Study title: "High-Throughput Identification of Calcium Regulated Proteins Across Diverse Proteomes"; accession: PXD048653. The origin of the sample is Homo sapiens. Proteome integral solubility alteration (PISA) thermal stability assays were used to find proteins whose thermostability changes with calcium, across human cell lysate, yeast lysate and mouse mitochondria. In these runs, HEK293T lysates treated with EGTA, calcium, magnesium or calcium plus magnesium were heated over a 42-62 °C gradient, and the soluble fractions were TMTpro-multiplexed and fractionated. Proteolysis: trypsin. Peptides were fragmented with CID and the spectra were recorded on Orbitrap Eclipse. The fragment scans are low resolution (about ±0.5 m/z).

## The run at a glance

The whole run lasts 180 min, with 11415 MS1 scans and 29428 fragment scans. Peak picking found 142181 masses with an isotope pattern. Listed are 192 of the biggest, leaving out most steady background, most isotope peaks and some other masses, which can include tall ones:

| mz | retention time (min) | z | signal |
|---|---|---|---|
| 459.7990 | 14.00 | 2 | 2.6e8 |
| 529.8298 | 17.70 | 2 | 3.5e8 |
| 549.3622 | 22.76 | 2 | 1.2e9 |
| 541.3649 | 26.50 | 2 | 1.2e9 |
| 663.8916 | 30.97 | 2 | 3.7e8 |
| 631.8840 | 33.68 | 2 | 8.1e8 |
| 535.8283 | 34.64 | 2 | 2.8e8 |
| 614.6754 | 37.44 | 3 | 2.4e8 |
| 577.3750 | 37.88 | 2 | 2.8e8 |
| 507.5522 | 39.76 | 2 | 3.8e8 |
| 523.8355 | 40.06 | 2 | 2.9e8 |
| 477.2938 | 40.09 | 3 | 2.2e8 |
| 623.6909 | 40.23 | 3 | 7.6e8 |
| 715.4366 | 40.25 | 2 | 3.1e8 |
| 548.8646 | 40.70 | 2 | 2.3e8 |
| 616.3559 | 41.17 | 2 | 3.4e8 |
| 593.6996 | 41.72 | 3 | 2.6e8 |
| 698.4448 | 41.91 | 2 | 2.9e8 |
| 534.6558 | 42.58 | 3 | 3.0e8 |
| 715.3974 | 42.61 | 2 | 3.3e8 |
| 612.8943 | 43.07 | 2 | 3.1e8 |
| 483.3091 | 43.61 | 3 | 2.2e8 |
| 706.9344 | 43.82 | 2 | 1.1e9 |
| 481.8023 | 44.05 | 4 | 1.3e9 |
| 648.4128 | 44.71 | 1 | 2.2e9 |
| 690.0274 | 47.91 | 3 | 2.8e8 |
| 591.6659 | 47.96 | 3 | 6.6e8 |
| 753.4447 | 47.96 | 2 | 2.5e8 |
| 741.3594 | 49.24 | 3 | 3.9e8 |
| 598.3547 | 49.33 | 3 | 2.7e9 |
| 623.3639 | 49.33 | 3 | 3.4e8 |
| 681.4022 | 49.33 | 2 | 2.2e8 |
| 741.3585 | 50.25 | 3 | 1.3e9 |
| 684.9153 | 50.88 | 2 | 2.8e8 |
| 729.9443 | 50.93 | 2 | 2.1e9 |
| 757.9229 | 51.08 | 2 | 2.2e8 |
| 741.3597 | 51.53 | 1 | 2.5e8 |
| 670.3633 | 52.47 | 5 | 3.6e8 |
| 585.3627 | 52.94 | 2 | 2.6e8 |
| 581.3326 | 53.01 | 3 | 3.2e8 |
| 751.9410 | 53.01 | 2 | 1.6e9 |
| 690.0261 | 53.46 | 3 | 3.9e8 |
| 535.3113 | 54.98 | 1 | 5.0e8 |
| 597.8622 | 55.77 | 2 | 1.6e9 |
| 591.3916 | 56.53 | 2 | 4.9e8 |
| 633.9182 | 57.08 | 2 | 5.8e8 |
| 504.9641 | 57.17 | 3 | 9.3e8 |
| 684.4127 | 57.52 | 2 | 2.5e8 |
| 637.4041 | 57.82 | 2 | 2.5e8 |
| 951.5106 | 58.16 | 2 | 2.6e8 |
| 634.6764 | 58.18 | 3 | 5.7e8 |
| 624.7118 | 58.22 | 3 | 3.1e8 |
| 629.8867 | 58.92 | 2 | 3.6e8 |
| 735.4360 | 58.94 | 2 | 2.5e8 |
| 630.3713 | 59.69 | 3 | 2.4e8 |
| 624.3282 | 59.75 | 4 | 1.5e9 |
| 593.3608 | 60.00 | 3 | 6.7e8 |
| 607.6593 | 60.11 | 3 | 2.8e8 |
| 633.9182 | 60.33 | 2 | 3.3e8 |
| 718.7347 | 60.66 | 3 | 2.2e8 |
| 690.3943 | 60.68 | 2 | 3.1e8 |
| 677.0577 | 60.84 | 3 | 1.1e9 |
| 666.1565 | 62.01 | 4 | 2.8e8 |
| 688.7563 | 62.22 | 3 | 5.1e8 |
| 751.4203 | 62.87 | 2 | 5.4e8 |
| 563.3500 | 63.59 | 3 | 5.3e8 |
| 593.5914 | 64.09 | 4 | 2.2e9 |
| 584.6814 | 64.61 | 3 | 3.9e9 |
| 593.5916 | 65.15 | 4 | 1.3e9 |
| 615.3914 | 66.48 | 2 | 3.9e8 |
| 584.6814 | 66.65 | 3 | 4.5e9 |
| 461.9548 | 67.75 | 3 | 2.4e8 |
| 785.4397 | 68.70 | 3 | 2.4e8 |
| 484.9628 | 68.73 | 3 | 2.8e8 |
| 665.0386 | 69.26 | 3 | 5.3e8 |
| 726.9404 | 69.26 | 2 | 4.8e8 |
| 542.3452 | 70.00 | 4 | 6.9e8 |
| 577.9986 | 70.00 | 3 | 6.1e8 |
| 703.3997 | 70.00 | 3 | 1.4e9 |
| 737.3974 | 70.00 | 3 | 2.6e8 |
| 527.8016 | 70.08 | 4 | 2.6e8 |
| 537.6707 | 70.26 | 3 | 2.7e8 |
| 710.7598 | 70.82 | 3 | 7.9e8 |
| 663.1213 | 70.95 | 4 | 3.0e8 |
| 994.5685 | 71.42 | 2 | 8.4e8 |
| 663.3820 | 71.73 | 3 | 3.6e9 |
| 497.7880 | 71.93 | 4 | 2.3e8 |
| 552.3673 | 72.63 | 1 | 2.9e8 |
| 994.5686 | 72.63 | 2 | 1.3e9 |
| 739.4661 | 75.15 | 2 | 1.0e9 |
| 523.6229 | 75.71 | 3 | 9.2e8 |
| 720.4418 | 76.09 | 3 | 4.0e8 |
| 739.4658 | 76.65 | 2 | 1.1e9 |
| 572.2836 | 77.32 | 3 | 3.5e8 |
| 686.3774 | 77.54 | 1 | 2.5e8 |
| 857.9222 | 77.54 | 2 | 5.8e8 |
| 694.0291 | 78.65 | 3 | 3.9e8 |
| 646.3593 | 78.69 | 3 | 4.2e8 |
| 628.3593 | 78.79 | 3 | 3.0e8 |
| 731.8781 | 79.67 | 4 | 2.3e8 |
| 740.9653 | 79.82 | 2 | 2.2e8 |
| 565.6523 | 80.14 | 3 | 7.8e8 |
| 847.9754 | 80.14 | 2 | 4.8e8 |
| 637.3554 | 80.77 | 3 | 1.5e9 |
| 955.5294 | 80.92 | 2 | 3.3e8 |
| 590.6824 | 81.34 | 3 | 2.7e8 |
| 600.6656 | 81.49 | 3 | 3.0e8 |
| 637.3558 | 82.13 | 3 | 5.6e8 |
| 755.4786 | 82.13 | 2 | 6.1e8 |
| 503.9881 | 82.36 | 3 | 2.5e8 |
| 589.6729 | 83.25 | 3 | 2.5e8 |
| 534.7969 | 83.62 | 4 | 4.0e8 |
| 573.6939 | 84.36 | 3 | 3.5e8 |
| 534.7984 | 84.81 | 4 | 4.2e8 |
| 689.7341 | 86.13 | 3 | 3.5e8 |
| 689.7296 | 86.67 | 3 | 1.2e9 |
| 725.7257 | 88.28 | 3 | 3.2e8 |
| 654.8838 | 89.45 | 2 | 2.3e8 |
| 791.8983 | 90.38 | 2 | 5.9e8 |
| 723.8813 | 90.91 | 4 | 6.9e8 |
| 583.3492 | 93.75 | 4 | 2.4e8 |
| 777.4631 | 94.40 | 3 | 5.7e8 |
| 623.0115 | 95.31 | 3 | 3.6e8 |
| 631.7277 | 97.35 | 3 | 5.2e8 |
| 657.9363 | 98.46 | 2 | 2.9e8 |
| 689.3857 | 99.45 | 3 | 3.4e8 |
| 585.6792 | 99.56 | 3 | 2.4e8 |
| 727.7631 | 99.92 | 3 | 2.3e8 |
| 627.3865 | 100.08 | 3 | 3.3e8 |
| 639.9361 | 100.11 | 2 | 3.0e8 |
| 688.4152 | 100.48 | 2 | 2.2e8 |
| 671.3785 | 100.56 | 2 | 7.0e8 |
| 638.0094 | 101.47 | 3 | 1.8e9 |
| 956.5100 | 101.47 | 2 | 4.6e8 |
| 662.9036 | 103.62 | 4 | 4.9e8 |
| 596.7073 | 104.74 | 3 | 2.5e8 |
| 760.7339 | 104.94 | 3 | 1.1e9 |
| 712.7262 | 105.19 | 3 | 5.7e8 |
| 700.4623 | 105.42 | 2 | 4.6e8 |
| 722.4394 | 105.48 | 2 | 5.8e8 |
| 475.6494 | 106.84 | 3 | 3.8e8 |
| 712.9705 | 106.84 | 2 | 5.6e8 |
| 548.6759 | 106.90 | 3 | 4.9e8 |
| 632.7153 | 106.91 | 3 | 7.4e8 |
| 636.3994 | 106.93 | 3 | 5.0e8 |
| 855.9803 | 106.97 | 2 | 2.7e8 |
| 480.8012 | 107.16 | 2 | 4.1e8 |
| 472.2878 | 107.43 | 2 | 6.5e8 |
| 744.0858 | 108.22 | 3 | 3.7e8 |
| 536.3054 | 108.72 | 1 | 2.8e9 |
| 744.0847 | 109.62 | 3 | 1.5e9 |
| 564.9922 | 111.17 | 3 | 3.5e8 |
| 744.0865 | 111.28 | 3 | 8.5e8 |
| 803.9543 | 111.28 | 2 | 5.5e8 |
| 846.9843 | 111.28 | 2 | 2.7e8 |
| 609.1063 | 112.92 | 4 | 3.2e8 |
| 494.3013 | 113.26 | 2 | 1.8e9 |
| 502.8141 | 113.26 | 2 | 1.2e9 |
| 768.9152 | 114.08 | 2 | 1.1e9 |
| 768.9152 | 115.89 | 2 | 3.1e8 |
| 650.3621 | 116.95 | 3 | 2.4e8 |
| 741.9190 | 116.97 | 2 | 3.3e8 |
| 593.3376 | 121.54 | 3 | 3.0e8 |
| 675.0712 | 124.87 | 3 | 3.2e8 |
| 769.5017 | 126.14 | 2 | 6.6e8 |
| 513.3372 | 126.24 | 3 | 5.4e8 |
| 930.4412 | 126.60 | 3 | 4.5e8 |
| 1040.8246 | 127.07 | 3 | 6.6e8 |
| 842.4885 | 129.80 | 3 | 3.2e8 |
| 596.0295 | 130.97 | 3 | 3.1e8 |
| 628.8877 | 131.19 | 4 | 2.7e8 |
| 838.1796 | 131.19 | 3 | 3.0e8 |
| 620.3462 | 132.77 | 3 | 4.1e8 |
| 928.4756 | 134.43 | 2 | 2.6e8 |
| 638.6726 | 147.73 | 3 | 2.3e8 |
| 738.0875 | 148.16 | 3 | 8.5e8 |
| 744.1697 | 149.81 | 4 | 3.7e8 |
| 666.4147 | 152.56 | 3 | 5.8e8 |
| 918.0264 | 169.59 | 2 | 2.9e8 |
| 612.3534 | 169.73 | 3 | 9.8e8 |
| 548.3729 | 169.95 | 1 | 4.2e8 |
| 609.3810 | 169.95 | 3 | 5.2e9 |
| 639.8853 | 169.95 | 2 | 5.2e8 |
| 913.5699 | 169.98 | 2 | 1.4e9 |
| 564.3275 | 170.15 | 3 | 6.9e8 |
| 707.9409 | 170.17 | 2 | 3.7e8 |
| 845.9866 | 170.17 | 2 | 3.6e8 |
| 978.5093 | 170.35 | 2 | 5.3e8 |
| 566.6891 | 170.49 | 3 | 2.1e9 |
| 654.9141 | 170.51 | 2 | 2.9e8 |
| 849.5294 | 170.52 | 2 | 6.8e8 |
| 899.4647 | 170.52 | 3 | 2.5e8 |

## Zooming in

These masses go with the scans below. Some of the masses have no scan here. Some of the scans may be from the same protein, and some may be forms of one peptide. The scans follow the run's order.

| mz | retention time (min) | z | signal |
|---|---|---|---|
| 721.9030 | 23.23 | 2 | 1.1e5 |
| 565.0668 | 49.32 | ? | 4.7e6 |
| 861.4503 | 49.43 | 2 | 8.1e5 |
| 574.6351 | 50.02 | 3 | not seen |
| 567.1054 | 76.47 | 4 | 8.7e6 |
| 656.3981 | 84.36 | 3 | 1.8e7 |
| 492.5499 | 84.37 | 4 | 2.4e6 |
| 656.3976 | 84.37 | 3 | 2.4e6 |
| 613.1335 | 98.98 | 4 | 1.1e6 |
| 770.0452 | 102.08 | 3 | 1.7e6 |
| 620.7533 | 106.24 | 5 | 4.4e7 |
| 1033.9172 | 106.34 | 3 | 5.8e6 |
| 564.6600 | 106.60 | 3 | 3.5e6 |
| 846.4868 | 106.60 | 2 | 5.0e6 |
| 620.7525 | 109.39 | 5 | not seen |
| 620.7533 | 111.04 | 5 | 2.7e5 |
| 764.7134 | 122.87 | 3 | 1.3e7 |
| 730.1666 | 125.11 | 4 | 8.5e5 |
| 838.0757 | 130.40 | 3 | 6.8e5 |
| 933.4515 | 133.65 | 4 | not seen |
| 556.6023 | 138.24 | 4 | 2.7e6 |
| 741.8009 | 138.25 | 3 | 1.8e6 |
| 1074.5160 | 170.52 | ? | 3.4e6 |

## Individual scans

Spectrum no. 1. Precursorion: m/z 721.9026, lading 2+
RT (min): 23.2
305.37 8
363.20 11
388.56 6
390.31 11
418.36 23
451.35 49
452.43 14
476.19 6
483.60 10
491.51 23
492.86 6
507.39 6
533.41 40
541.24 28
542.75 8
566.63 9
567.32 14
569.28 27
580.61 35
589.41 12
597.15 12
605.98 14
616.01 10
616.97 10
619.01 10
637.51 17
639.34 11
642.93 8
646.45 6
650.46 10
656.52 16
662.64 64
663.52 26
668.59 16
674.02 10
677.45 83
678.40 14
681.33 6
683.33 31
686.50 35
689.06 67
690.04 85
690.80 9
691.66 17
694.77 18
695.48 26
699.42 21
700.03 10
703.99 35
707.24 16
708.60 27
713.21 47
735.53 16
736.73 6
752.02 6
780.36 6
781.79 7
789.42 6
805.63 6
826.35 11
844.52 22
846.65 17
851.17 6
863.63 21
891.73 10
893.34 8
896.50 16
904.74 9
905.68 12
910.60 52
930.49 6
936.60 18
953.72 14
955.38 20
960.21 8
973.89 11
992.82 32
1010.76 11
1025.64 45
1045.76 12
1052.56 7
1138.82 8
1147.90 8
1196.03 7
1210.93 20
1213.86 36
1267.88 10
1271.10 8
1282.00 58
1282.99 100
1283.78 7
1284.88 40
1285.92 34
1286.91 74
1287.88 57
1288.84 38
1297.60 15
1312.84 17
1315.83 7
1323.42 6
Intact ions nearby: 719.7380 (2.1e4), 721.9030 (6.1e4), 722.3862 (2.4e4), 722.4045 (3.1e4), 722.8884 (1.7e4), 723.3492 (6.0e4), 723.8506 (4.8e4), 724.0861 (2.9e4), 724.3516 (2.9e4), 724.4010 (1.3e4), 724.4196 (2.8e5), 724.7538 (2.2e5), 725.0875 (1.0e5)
Best candidate: (+304.21)-LDENSEK(+304.21) (80%)
From: Cyclin-dependent kinase 12 (CDK12, Q9NYV4), if the peptide is right
Ion assignments:
mz,ion
662.64,b3
910.60,y5
451.35,y1
713.21,precursor-H2O++
1025.64,y6
533.41,b2
580.61,y2
992.82,b6
663.52,b3 isotope
418.36,b1
863.63,b5
452.43,y1 isotope
390.31,a1
650.46,y3-NH3

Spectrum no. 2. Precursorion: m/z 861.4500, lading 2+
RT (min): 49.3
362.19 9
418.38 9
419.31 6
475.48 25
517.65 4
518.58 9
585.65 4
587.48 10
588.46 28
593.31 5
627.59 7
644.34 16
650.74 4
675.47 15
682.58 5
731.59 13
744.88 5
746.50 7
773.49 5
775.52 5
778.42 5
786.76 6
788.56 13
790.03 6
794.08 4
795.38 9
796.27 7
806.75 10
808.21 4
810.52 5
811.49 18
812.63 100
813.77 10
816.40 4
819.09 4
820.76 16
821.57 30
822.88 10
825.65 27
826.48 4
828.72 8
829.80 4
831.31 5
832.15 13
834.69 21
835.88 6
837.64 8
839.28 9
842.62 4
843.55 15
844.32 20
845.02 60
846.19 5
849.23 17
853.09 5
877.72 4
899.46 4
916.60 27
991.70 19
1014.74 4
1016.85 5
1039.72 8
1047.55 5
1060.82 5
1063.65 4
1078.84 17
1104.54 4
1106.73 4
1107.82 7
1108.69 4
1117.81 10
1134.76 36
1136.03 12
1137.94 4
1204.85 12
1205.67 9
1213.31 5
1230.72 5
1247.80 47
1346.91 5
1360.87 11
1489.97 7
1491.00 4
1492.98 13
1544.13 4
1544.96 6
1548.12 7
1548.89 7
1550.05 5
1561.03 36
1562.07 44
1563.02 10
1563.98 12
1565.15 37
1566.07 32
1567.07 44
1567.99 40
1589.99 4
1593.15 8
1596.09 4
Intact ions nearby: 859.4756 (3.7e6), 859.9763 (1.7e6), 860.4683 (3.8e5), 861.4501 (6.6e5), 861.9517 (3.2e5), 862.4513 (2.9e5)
Best candidate: (+304.21)-GILSMANSGPNSNR (99%)
From: RING-type E3 ubiquitin-protein ligase PPIL2 (PPIL2, Q13356)
Ion assignments:
mz,ion
1247.80,y12
1134.76,y11
588.46,b3
916.60,y9
475.48,b2
991.70,b7
1078.84,b8
644.34,y6
675.47,b4
788.56,b5-H2O
731.59,y7
1204.85,a10
1360.87,y13
1117.81,b9-H2O
806.75,b5
587.48,y5
362.19,b1
1230.72,y12-NH3
1060.82,b8-H2O
1346.91,b11
1047.55,y10
877.72,b6
899.46,y9-NH3

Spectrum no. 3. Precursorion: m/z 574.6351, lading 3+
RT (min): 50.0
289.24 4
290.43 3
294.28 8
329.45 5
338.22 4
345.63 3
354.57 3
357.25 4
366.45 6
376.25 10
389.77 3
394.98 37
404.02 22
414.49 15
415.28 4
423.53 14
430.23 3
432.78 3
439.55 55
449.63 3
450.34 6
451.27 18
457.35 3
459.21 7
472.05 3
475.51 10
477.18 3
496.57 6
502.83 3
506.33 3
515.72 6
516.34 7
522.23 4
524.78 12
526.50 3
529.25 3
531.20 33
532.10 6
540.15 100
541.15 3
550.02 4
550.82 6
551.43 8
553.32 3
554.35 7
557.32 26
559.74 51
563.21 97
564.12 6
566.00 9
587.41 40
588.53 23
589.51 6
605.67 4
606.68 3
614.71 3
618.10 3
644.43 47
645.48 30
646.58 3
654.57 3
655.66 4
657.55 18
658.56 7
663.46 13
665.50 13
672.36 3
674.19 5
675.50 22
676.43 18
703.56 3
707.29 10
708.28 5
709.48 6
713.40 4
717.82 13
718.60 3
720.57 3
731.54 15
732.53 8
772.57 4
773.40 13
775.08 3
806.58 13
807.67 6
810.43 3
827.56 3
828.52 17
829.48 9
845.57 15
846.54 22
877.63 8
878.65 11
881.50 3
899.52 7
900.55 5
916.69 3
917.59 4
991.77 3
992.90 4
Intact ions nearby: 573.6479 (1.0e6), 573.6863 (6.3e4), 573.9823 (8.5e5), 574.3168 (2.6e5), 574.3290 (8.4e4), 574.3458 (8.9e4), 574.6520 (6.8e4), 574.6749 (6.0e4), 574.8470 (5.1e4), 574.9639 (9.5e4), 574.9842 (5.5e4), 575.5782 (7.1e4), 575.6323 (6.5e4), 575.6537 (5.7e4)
Same neutral mass as scan 2, at another charge. Shared peaks include scan 2's b2, b4, b5, b6, y5, y6 and y7.
Best candidate: (+304.21)-GILSMANSGPNSNR (99%)
From: RING-type E3 ubiquitin-protein ligase PPIL2 (PPIL2, Q13356)
Ion assignments:
mz,ion
540.15,b8++
439.55,b6++
644.43,y6
587.41,y5
531.20,b8-H2O++
404.02,b5++
675.50,b4
657.55,b4-H2O
845.57,y8
414.49,y8-H2O++
731.54,y7
423.53,y8++
806.58,b5
717.82,b12++
475.51,b2
376.25,y3
294.28,y5++
877.63,b6
732.53,y7 isotope
658.56,b4-H2O isotope
807.67,b5 isotope
289.24,y2

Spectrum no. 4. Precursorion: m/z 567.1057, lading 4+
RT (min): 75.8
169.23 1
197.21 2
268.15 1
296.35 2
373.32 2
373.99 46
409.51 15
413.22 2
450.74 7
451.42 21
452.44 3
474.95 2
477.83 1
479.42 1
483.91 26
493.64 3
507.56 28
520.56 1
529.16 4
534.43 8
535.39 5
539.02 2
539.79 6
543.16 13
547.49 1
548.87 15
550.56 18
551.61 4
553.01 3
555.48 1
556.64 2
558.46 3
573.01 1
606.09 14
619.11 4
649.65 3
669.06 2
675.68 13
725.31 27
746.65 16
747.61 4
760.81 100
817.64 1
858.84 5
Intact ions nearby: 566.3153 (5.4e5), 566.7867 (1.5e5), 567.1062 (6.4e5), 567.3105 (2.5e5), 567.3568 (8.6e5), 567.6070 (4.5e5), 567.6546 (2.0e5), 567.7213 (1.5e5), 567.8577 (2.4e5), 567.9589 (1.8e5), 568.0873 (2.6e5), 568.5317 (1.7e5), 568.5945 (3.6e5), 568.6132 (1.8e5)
Best candidate: (+304.21)-TK(+304.21)APDDLVAPVVK(+304.21) (99%)
From: U4/U6 small nuclear ribonucleoprotein Prp4 (PRPF4, O43172)
Ion assignments:
mz,ion
760.81,b9++
373.99,y4++
725.31,b8++
451.42,y1
550.56,y2
746.65,y4
409.51,y5++
675.68,b7++
858.84,b11++
747.61,y4 isotope
619.11,b6++
551.61,y2 isotope
452.44,y1 isotope
649.65,y3

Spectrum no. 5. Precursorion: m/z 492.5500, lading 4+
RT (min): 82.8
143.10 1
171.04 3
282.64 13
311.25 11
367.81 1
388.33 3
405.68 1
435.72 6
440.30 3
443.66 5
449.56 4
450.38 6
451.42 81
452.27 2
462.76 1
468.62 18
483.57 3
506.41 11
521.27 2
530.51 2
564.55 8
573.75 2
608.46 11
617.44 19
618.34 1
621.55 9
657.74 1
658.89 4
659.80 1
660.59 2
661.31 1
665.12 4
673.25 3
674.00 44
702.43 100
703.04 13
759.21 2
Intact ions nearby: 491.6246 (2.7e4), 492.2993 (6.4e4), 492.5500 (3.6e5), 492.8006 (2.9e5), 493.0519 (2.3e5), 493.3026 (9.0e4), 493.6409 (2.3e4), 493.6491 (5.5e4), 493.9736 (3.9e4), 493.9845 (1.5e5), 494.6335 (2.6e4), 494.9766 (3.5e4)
Best candidate: (+304.21)-EQLRDISSIGLK(+304.21) (99%)
From: Cullin-associated NEDD8-dissociated protein 1 (CAND1, Q86VP6)
Ion assignments:
mz,ion
702.43,b10++
451.42,y1
674.00,b9++
617.44,b8++
282.64,y2++
311.25,y3++
608.46,b8-H2O++
621.55,y3
564.55,y2
665.12,b9-H2O++
452.27,y1 isotope

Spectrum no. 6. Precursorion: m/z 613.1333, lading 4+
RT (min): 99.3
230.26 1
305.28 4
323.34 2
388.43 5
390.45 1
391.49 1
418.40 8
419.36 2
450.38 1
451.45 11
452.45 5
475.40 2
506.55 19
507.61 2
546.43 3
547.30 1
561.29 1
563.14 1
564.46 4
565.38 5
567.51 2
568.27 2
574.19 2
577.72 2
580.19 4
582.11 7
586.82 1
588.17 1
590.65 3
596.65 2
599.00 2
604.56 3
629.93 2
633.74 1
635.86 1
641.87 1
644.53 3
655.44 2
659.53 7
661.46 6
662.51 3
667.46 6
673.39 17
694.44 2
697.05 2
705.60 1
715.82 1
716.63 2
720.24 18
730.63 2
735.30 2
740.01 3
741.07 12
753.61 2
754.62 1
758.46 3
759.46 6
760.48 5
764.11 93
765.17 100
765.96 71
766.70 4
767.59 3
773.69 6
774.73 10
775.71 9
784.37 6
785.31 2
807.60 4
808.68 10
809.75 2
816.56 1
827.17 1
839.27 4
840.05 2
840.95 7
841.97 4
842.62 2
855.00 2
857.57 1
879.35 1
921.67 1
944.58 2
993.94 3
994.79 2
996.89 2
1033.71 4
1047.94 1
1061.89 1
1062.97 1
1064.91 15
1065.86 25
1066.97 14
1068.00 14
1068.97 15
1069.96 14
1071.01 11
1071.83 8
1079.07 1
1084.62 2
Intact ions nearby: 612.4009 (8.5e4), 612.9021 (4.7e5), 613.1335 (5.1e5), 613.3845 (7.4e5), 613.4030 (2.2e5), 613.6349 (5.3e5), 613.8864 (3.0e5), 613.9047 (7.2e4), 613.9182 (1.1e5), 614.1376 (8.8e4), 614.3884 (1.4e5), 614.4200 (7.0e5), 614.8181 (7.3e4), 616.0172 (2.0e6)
Best candidate: (+304.21)-GLAAIK(+304.21)FEGAIYRK(+304.21) (90%)
From: Trifunctional purine biosynthetic protein adenosine-3 (GART, P22102)
Ion assignments:
mz,ion
506.55,y6++
720.24,b8++
451.45,y1
644.53,y8++
546.43,b3
547.30,b3 isotope

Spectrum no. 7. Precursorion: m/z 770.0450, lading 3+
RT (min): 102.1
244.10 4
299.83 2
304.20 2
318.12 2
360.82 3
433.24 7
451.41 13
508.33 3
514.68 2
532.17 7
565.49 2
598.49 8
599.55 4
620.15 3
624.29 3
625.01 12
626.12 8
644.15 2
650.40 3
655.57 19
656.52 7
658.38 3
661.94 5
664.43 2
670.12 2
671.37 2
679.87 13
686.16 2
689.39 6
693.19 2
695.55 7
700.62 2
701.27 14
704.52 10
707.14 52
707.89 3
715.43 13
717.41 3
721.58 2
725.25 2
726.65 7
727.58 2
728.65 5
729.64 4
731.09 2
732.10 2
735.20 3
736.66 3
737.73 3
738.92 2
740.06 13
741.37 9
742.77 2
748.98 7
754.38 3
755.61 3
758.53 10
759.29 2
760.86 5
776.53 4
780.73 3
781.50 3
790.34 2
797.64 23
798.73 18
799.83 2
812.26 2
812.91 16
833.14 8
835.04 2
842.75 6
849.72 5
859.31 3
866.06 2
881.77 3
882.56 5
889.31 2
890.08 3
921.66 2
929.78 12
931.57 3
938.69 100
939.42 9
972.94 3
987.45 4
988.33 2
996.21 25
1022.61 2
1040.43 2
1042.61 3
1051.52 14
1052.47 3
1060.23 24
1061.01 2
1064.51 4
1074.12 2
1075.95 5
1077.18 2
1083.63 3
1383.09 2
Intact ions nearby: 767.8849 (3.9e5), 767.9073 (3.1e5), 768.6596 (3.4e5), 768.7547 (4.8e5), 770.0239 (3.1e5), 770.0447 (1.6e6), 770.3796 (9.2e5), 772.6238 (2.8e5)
Best candidate: (+42.01)-M(+15.99)QDPNADTEWNDILRK(+304.21) (99%)
From: Phosducin-like protein 3 (PDCL3, Q9H2J4)
Ion assignments:
mz,ion
938.69,y13++
707.14,y15+++
996.21,y14++
1060.23,y15++
797.64,y10++
1051.52,y15-H2O++ or y15-NH3++
701.27,y15-H2O+++
740.06,y9++
715.43,b6
451.41,y1
929.78,b15++ or y13-H2O++
625.01,y7++
833.14,y11++
433.24,b3
890.08,y12++

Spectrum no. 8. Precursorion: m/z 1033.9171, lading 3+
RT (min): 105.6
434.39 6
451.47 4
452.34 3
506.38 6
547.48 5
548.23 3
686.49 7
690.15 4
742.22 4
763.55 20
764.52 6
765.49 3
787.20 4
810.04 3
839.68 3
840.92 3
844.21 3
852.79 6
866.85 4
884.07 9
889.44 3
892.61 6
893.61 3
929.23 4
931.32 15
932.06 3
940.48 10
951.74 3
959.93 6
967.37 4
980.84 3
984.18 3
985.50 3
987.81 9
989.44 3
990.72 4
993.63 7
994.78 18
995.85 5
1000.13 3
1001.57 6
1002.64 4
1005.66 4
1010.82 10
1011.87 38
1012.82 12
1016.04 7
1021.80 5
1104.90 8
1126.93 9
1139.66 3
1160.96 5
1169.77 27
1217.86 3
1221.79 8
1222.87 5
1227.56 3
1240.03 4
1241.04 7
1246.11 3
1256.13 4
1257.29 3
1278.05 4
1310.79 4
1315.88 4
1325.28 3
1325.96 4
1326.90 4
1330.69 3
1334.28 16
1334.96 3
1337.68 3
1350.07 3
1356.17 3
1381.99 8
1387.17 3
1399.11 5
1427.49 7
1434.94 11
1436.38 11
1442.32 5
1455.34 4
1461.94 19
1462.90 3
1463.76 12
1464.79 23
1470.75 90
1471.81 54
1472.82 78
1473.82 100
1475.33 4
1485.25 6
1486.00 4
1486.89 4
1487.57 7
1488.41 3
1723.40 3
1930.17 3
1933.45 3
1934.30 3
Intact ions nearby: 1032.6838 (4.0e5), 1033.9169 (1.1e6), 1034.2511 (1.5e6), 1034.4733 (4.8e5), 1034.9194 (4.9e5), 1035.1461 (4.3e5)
Best candidate: (+304.21)-ELTDEEAERLQLEIDQK(+304.21)K(+304.21) (99%)
From: Nuclear migration protein nudC (NUDC, Q9Y266)
Ion assignments:
mz,ion
1011.87,y3
763.55,b4
994.78,y3-NH3
931.32,b13++
1012.82,y3 isotope
940.48,y10++
987.81,b14++
1126.93,y4
1104.90,y13++
1221.79,b8
434.39,b1
764.52,b4 isotope
892.61,b5
1222.87,b8 isotope
995.85,y3-NH3 isotope
547.48,b2
1021.80,b6
1240.03,y5
451.47,y1
893.61,b5 isotope

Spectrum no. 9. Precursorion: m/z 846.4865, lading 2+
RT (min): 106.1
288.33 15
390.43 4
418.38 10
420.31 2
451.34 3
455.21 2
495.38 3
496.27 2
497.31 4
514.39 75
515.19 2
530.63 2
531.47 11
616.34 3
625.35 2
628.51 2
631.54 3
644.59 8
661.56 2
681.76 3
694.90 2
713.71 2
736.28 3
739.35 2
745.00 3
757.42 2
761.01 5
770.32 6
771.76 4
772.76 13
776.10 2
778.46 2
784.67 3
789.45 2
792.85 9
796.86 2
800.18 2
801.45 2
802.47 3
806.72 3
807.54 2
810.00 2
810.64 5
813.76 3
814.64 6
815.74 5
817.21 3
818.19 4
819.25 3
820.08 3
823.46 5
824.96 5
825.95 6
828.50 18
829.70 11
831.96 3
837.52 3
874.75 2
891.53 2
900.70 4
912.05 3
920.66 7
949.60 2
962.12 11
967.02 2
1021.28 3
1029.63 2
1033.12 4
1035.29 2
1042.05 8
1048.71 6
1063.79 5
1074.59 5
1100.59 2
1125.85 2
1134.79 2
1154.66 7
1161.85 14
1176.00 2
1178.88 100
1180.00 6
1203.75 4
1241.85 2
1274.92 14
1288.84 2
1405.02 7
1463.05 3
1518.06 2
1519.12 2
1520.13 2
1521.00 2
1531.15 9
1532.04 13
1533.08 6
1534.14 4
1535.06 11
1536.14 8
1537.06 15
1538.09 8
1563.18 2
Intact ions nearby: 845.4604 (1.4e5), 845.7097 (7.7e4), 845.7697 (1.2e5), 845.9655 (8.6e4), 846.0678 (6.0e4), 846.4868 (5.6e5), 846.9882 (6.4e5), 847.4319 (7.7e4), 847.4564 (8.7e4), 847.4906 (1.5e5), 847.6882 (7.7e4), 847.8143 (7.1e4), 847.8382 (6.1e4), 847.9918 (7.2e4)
Best candidate: (+304.21)-LLLQAGYDPELR (99%)
From: Protein phosphatase 1 regulatory subunit 12C (PPP1R12C, Q9BZL4)
Ion assignments:
mz,ion
1178.88,b8
514.39,y4
288.33,y2
1161.85,y10 or b8-NH3
1274.92,y11
772.76,b4
531.47,b2
418.38,b1
792.85,y6
644.59,b3
1405.02,b10
920.66,y8
1180.00,b8 isotope
1048.71,y9
1063.79,b7
900.70,b6
390.43,a1
1518.06,b11
1519.12,b11 isotope
515.19,y4 isotope

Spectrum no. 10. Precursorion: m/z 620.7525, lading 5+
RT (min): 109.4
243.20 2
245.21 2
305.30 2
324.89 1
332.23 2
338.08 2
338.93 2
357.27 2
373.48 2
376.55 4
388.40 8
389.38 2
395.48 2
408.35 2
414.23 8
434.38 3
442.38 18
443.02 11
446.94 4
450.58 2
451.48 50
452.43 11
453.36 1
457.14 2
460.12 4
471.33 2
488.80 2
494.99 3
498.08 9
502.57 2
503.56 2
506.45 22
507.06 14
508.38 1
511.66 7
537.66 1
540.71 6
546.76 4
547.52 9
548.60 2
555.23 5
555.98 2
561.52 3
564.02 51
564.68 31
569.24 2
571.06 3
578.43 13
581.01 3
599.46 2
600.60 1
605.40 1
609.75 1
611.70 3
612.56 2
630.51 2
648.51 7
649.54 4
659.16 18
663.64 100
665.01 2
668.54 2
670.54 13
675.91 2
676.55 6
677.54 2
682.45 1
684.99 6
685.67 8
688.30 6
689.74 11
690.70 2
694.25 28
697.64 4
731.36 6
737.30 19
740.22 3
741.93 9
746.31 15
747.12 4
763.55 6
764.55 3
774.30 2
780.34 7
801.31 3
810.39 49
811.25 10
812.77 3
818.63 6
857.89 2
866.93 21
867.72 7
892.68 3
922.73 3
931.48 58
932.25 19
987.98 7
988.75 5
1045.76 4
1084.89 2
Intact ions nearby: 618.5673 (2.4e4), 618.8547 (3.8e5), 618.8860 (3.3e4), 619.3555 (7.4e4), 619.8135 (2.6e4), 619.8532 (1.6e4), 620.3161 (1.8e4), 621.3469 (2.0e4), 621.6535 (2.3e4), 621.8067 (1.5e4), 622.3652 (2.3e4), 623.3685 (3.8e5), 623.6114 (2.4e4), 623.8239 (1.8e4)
Same neutral mass as scan 8, in a different charge state, but 4 min later. The peaks in common include that scan's b2, b4 and y1.
Best candidate: (+304.21)-ELTDEEAERLQLEIDQK(+304.21)K(+304.21) (99%)
From: Nuclear migration protein nudC (NUDC, Q9Y266)
Ion assignments:
mz,ion
564.02,y4++
451.48,y1
810.39,b11++
506.45,y3++
866.93,b12++
442.38,y2++
746.31,b10++ or b4-NH3
689.74,b9++
452.43,y1 isotope
547.52,b2
741.93,y7++
648.51,b3
763.55,b4
649.54,b3 isotope
764.55,b4 isotope
548.60,b2 isotope

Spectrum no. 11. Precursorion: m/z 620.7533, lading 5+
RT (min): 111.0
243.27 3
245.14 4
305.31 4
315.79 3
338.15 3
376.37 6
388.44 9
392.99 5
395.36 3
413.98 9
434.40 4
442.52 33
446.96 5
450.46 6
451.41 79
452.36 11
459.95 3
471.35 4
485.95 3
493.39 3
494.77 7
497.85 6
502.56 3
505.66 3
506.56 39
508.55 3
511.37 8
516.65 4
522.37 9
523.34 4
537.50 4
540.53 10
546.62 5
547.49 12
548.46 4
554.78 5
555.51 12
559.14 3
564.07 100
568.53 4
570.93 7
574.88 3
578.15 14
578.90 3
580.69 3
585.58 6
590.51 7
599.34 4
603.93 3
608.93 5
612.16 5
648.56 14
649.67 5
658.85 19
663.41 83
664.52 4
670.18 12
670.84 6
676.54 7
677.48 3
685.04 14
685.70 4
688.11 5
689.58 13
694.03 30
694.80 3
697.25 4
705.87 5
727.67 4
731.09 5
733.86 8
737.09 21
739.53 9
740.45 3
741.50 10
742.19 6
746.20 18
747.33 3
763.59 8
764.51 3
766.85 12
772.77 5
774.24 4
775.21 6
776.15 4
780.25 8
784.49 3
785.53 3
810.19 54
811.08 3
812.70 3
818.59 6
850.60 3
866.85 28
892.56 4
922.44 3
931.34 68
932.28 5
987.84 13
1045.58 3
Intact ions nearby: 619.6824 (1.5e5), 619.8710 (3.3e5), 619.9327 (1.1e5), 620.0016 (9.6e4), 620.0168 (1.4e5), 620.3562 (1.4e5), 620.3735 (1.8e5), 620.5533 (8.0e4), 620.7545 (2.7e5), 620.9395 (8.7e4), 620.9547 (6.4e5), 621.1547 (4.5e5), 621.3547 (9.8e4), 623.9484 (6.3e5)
The same neutral mass as scan 8, at another charge, but 5 min later. The peaks in common include scan 8's b2, b4, b5, b13++, b14++ and y1.
Best candidate: (+304.21)-ELTDEEAERLQLEIDQK(+304.21)K(+304.21) (99%)
From: Nuclear migration protein nudC (NUDC, Q9Y266)
Ion assignments:
mz,ion
564.07,y4++
451.41,y1
931.34,b13++
810.19,b11++
506.56,y3++
442.52,y2++
694.03,y12+++
866.85,b12++
737.09,b10-H2O++ or y13+++
746.20,b10++
685.04,y6++
648.56,b3
689.58,b9++
987.84,b14++
547.49,b2
452.36,y1 isotope
741.50,y7++
763.59,b4
649.67,b3 isotope
892.56,b5
548.46,b2 isotope
764.51,b4 isotope

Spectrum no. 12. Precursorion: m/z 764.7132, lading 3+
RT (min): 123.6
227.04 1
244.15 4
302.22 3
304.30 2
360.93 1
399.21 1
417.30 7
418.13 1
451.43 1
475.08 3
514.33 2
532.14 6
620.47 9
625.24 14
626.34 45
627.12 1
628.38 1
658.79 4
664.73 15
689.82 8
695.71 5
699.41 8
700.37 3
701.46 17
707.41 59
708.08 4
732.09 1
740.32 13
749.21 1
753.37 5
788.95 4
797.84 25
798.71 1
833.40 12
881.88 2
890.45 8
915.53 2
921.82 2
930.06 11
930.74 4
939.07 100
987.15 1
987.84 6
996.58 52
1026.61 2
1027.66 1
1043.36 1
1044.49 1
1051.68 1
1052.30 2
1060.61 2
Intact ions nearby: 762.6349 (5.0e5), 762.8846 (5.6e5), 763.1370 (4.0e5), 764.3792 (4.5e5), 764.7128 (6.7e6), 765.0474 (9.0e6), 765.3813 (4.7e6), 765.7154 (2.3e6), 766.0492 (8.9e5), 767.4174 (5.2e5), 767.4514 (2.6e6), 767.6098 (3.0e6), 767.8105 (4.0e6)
Relative to scan 7, the neutral mass is about 16.00 Da lighter. Recurring here: that scan's y7++, y9++, y10++, y12++ and y15+++. Moved by the same mass: that scan's b3 to 417.30, b6 to 699.41.
Best candidate: (+42.01)-MQDPNADTEWNDILRK(+304.21) (99%)
From: Phosducin-like protein 3 (PDCL3, Q9H2J4)
Ion assignments:
mz,ion
707.41,y15+++
626.34,y13+++
797.84,y10++
701.46,y15-H2O+++ or y15-NH3+++
664.73,y14+++
625.24,y7++
740.32,y9++
833.40,y11++ or y4
620.47,y13-H2O+++ or y13-NH3+++
689.82,y8++
699.41,b6
890.45,y12++
417.30,b3
930.74,y5-H2O
700.37,b6 isotope
475.08,y5++
302.22,b2
418.13,b3 isotope

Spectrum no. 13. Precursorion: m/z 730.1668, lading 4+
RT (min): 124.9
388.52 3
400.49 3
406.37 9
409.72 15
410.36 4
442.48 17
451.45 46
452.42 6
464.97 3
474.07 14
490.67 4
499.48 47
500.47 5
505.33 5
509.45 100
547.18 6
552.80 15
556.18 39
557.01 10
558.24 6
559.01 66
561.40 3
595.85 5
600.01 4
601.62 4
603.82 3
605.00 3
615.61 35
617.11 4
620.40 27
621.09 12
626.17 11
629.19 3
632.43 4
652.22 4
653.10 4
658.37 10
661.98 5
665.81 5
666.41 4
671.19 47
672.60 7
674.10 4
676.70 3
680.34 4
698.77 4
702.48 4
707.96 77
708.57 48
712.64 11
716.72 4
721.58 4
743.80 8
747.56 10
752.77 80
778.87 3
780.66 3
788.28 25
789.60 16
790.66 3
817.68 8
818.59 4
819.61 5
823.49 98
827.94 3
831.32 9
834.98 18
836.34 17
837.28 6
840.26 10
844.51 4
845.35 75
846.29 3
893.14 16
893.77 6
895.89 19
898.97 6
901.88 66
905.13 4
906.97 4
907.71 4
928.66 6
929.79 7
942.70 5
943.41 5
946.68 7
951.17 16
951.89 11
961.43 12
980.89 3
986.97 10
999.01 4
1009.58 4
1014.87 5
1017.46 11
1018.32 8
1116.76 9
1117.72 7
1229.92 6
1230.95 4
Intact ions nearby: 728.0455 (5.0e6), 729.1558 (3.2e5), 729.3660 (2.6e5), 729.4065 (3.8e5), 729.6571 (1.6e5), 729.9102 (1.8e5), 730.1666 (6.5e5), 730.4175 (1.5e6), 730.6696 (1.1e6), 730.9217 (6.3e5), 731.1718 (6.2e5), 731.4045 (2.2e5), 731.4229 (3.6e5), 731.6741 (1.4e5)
Best candidate: (+304.21)-TPEDAQAVINAYTEINK(+304.21)K(+304.21) (99%)
From: La-related protein 7 (LARP7, Q4G0J3)
Ion assignments:
mz,ion
509.45,b7++
752.77,y7++
707.96,b11++
845.35,y9++
901.88,y10++
559.01,b8++
671.19,y6++
499.48,y3++
451.45,y1
556.18,y4++
615.61,b9++
620.40,y5++
788.28,y8++
442.48,y2++
789.60,b12++
951.17,y11++
961.43,b15++
1017.46,b7
747.56,b4
986.97,y12++
840.26,b13++
658.37,y12+++
1116.76,b8
406.37,b1
1018.32,b7 isotope
1117.72,b8 isotope
452.42,y1 isotope
632.43,b3

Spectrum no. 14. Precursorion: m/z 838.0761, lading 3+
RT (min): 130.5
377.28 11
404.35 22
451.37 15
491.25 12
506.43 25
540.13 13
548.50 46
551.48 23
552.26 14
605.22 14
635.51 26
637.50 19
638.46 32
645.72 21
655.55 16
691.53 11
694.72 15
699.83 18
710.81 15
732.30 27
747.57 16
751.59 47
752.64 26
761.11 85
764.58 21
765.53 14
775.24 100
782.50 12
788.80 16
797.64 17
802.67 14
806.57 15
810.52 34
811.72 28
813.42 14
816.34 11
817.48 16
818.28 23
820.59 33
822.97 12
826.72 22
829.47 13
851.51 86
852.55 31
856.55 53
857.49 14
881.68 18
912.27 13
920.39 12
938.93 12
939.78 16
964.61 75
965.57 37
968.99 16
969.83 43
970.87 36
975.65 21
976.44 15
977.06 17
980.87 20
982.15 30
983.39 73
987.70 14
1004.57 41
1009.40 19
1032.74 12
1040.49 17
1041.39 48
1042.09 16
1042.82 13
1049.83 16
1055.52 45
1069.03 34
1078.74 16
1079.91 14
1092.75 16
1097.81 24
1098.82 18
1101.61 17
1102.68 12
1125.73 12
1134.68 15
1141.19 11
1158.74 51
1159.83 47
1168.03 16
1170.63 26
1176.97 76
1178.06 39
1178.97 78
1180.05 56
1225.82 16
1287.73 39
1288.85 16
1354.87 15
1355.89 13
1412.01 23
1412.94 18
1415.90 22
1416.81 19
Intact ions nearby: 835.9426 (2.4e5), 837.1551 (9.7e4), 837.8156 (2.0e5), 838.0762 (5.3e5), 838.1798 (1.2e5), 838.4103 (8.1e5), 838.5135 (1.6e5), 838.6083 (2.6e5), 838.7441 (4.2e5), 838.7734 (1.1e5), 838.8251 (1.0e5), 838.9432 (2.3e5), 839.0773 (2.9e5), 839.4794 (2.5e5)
Best candidate: (+304.21)-VFSW(+31.99)LQQEGHLSEEEMAR (90%)
From: Trifunctional purine biosynthetic protein adenosine-3 (GART, P22102)
Ion assignments:
mz,ion
775.24,b10++
851.51,y7
964.61,y8
856.55,b4
1158.74,y10
1159.83,y10 isotope
969.83,b5
1287.73,y11
965.57,y8 isotope
638.46,b3
852.55,y7 isotope
635.51,y5
506.43,y4
1097.81,b6
551.48,b2 or y9++
1412.01,b9
1415.90,y12
404.35,b1
764.58,y6
1416.81,y12 isotope
1412.94,b9 isotope
1098.82,b6 isotope
1101.61,y9
1288.85,y11 isotope
939.78,b13++
1225.82,b7
1354.87,b8
857.49,b4 isotope
1355.89,b8 isotope
1102.68,y9 isotope
377.28,y3

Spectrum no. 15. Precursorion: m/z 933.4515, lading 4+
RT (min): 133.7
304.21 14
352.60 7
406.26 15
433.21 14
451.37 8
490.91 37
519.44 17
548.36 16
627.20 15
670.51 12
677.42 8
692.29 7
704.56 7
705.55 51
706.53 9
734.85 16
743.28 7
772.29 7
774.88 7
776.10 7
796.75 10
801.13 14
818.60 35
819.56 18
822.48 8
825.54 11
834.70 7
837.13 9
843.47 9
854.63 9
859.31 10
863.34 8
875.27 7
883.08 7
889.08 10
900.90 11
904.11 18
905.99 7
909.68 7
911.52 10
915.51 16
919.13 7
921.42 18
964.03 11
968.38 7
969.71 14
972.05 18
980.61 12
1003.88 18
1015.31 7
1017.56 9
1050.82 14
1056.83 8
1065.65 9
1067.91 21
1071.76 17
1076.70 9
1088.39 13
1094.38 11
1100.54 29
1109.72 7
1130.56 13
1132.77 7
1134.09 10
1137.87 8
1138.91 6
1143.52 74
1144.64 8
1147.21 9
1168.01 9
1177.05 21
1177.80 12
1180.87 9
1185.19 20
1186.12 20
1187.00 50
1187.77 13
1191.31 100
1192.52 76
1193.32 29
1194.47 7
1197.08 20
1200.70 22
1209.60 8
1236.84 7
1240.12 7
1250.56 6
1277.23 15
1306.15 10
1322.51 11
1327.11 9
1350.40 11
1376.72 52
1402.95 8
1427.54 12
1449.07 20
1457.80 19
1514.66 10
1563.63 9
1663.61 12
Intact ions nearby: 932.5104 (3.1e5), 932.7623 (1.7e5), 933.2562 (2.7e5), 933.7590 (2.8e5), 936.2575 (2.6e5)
Best candidate: (+304.21)-TLGEIPTYGLAGNREEQEELMDFERDEER (99%)
From: U4/U6.U5 tri-snRNP-associated protein 1 (SART1, O43290)
Ion assignments:
mz,ion
1191.31,y19++
1143.52,b27+++
705.55,b4
490.91,y7++
818.60,b5
1100.54,b26+++
1067.91,b17++
1197.08,b19++
819.56,b5 isotope
972.05,y24+++
519.44,b2
1071.76,y27+++
915.51,b6
548.36,y4
406.26,b1
304.21,y2
433.21,y3
1663.61,y28++
670.51,y10++
980.61,y7
1514.66,b24++
706.53,b4 isotope
1402.95,b11-H2O
677.42,a4
1209.60,y9-NH3
1236.84,b9
905.99,y22+++
919.13,y14-H2O++
704.56,y5

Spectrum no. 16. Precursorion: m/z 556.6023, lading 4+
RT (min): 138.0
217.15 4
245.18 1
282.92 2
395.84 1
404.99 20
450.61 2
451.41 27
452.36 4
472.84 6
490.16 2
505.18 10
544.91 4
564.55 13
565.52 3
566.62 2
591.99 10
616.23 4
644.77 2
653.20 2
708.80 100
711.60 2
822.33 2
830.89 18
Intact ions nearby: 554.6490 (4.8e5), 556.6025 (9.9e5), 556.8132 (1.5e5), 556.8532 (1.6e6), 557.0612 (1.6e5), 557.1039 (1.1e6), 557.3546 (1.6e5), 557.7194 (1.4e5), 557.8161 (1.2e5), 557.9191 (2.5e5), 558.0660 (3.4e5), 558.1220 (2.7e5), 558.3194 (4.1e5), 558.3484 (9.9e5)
Best candidate: (+304.21)-VPLALHPVVGQPFLK(+304.21) (99%)
From: Cyclin-dependent kinase 12 (CDK12, Q9NYV4)
Ion assignments:
mz,ion
708.80,b11++
451.41,y1
404.99,y4++
830.89,b13++
564.55,y2
616.23,b9++
452.36,y1 isotope
565.52,y2 isotope
711.60,y3

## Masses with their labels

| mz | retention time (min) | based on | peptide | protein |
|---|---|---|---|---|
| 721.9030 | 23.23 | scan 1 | (+304.21)-LDENSEK(+304.21) (uncertain) | CDK12, if the peptide is right |
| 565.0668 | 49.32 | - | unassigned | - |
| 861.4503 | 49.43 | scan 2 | (+304.21)-GILSMANSGPNSNR | PPIL2 |
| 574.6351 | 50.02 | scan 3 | (+304.21)-GILSMANSGPNSNR | PPIL2 |
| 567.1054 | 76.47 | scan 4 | (+304.21)-TK(+304.21)APDDLVAPVVK(+304.21) | PRPF4 |
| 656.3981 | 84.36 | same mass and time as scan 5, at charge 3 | (+304.21)-EQLRDISSIGLK(+304.21) | CAND1 |
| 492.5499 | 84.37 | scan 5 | (+304.21)-EQLRDISSIGLK(+304.21) | CAND1 |
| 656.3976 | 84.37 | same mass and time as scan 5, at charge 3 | (+304.21)-EQLRDISSIGLK(+304.21) | CAND1 |
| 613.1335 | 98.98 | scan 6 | (+304.21)-GLAAIK(+304.21)FEGAIYRK(+304.21) | GART |
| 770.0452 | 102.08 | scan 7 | (+42.01)-M(+15.99)QDPNADTEWNDILRK(+304.21) | PDCL3 |
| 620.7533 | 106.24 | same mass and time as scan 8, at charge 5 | (+304.21)-ELTDEEAERLQLEIDQK(+304.21)K(+304.21) | NUDC |
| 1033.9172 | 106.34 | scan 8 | (+304.21)-ELTDEEAERLQLEIDQK(+304.21)K(+304.21) | NUDC |
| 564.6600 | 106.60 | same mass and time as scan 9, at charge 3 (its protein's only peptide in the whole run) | (+304.21)-LLLQAGYDPELR | PPP1R12C (rests on one peptide) |
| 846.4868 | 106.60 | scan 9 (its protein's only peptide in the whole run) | (+304.21)-LLLQAGYDPELR | PPP1R12C (rests on one peptide) |
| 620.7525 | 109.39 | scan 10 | (+304.21)-ELTDEEAERLQLEIDQK(+304.21)K(+304.21) | NUDC |
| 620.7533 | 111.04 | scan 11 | (+304.21)-ELTDEEAERLQLEIDQK(+304.21)K(+304.21) | NUDC |
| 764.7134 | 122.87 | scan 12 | (+42.01)-MQDPNADTEWNDILRK(+304.21) | PDCL3 |
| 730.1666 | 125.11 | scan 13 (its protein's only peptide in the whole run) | (+304.21)-TPEDAQAVINAYTEINK(+304.21)K(+304.21) | LARP7 (rests on one peptide) |
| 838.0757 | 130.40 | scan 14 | (+304.21)-VFSW(+31.99)LQQEGHLSEEEMAR | GART |
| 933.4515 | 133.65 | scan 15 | (+304.21)-TLGEIPTYGLAGNREEQEELMDFERDEER | SART1 |
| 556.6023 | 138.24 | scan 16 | (+304.21)-VPLALHPVVGQPFLK(+304.21) | CDK12 |
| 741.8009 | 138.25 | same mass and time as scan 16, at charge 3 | (+304.21)-VPLALHPVVGQPFLK(+304.21) | CDK12 |
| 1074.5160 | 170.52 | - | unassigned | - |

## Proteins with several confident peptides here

- Scans 6 and 14: 2 peptides of Trifunctional purine biosynthetic protein adenosine-3 (GART, P22102). These scans cover residues 406-419 and 712-729 of its 1010 residues.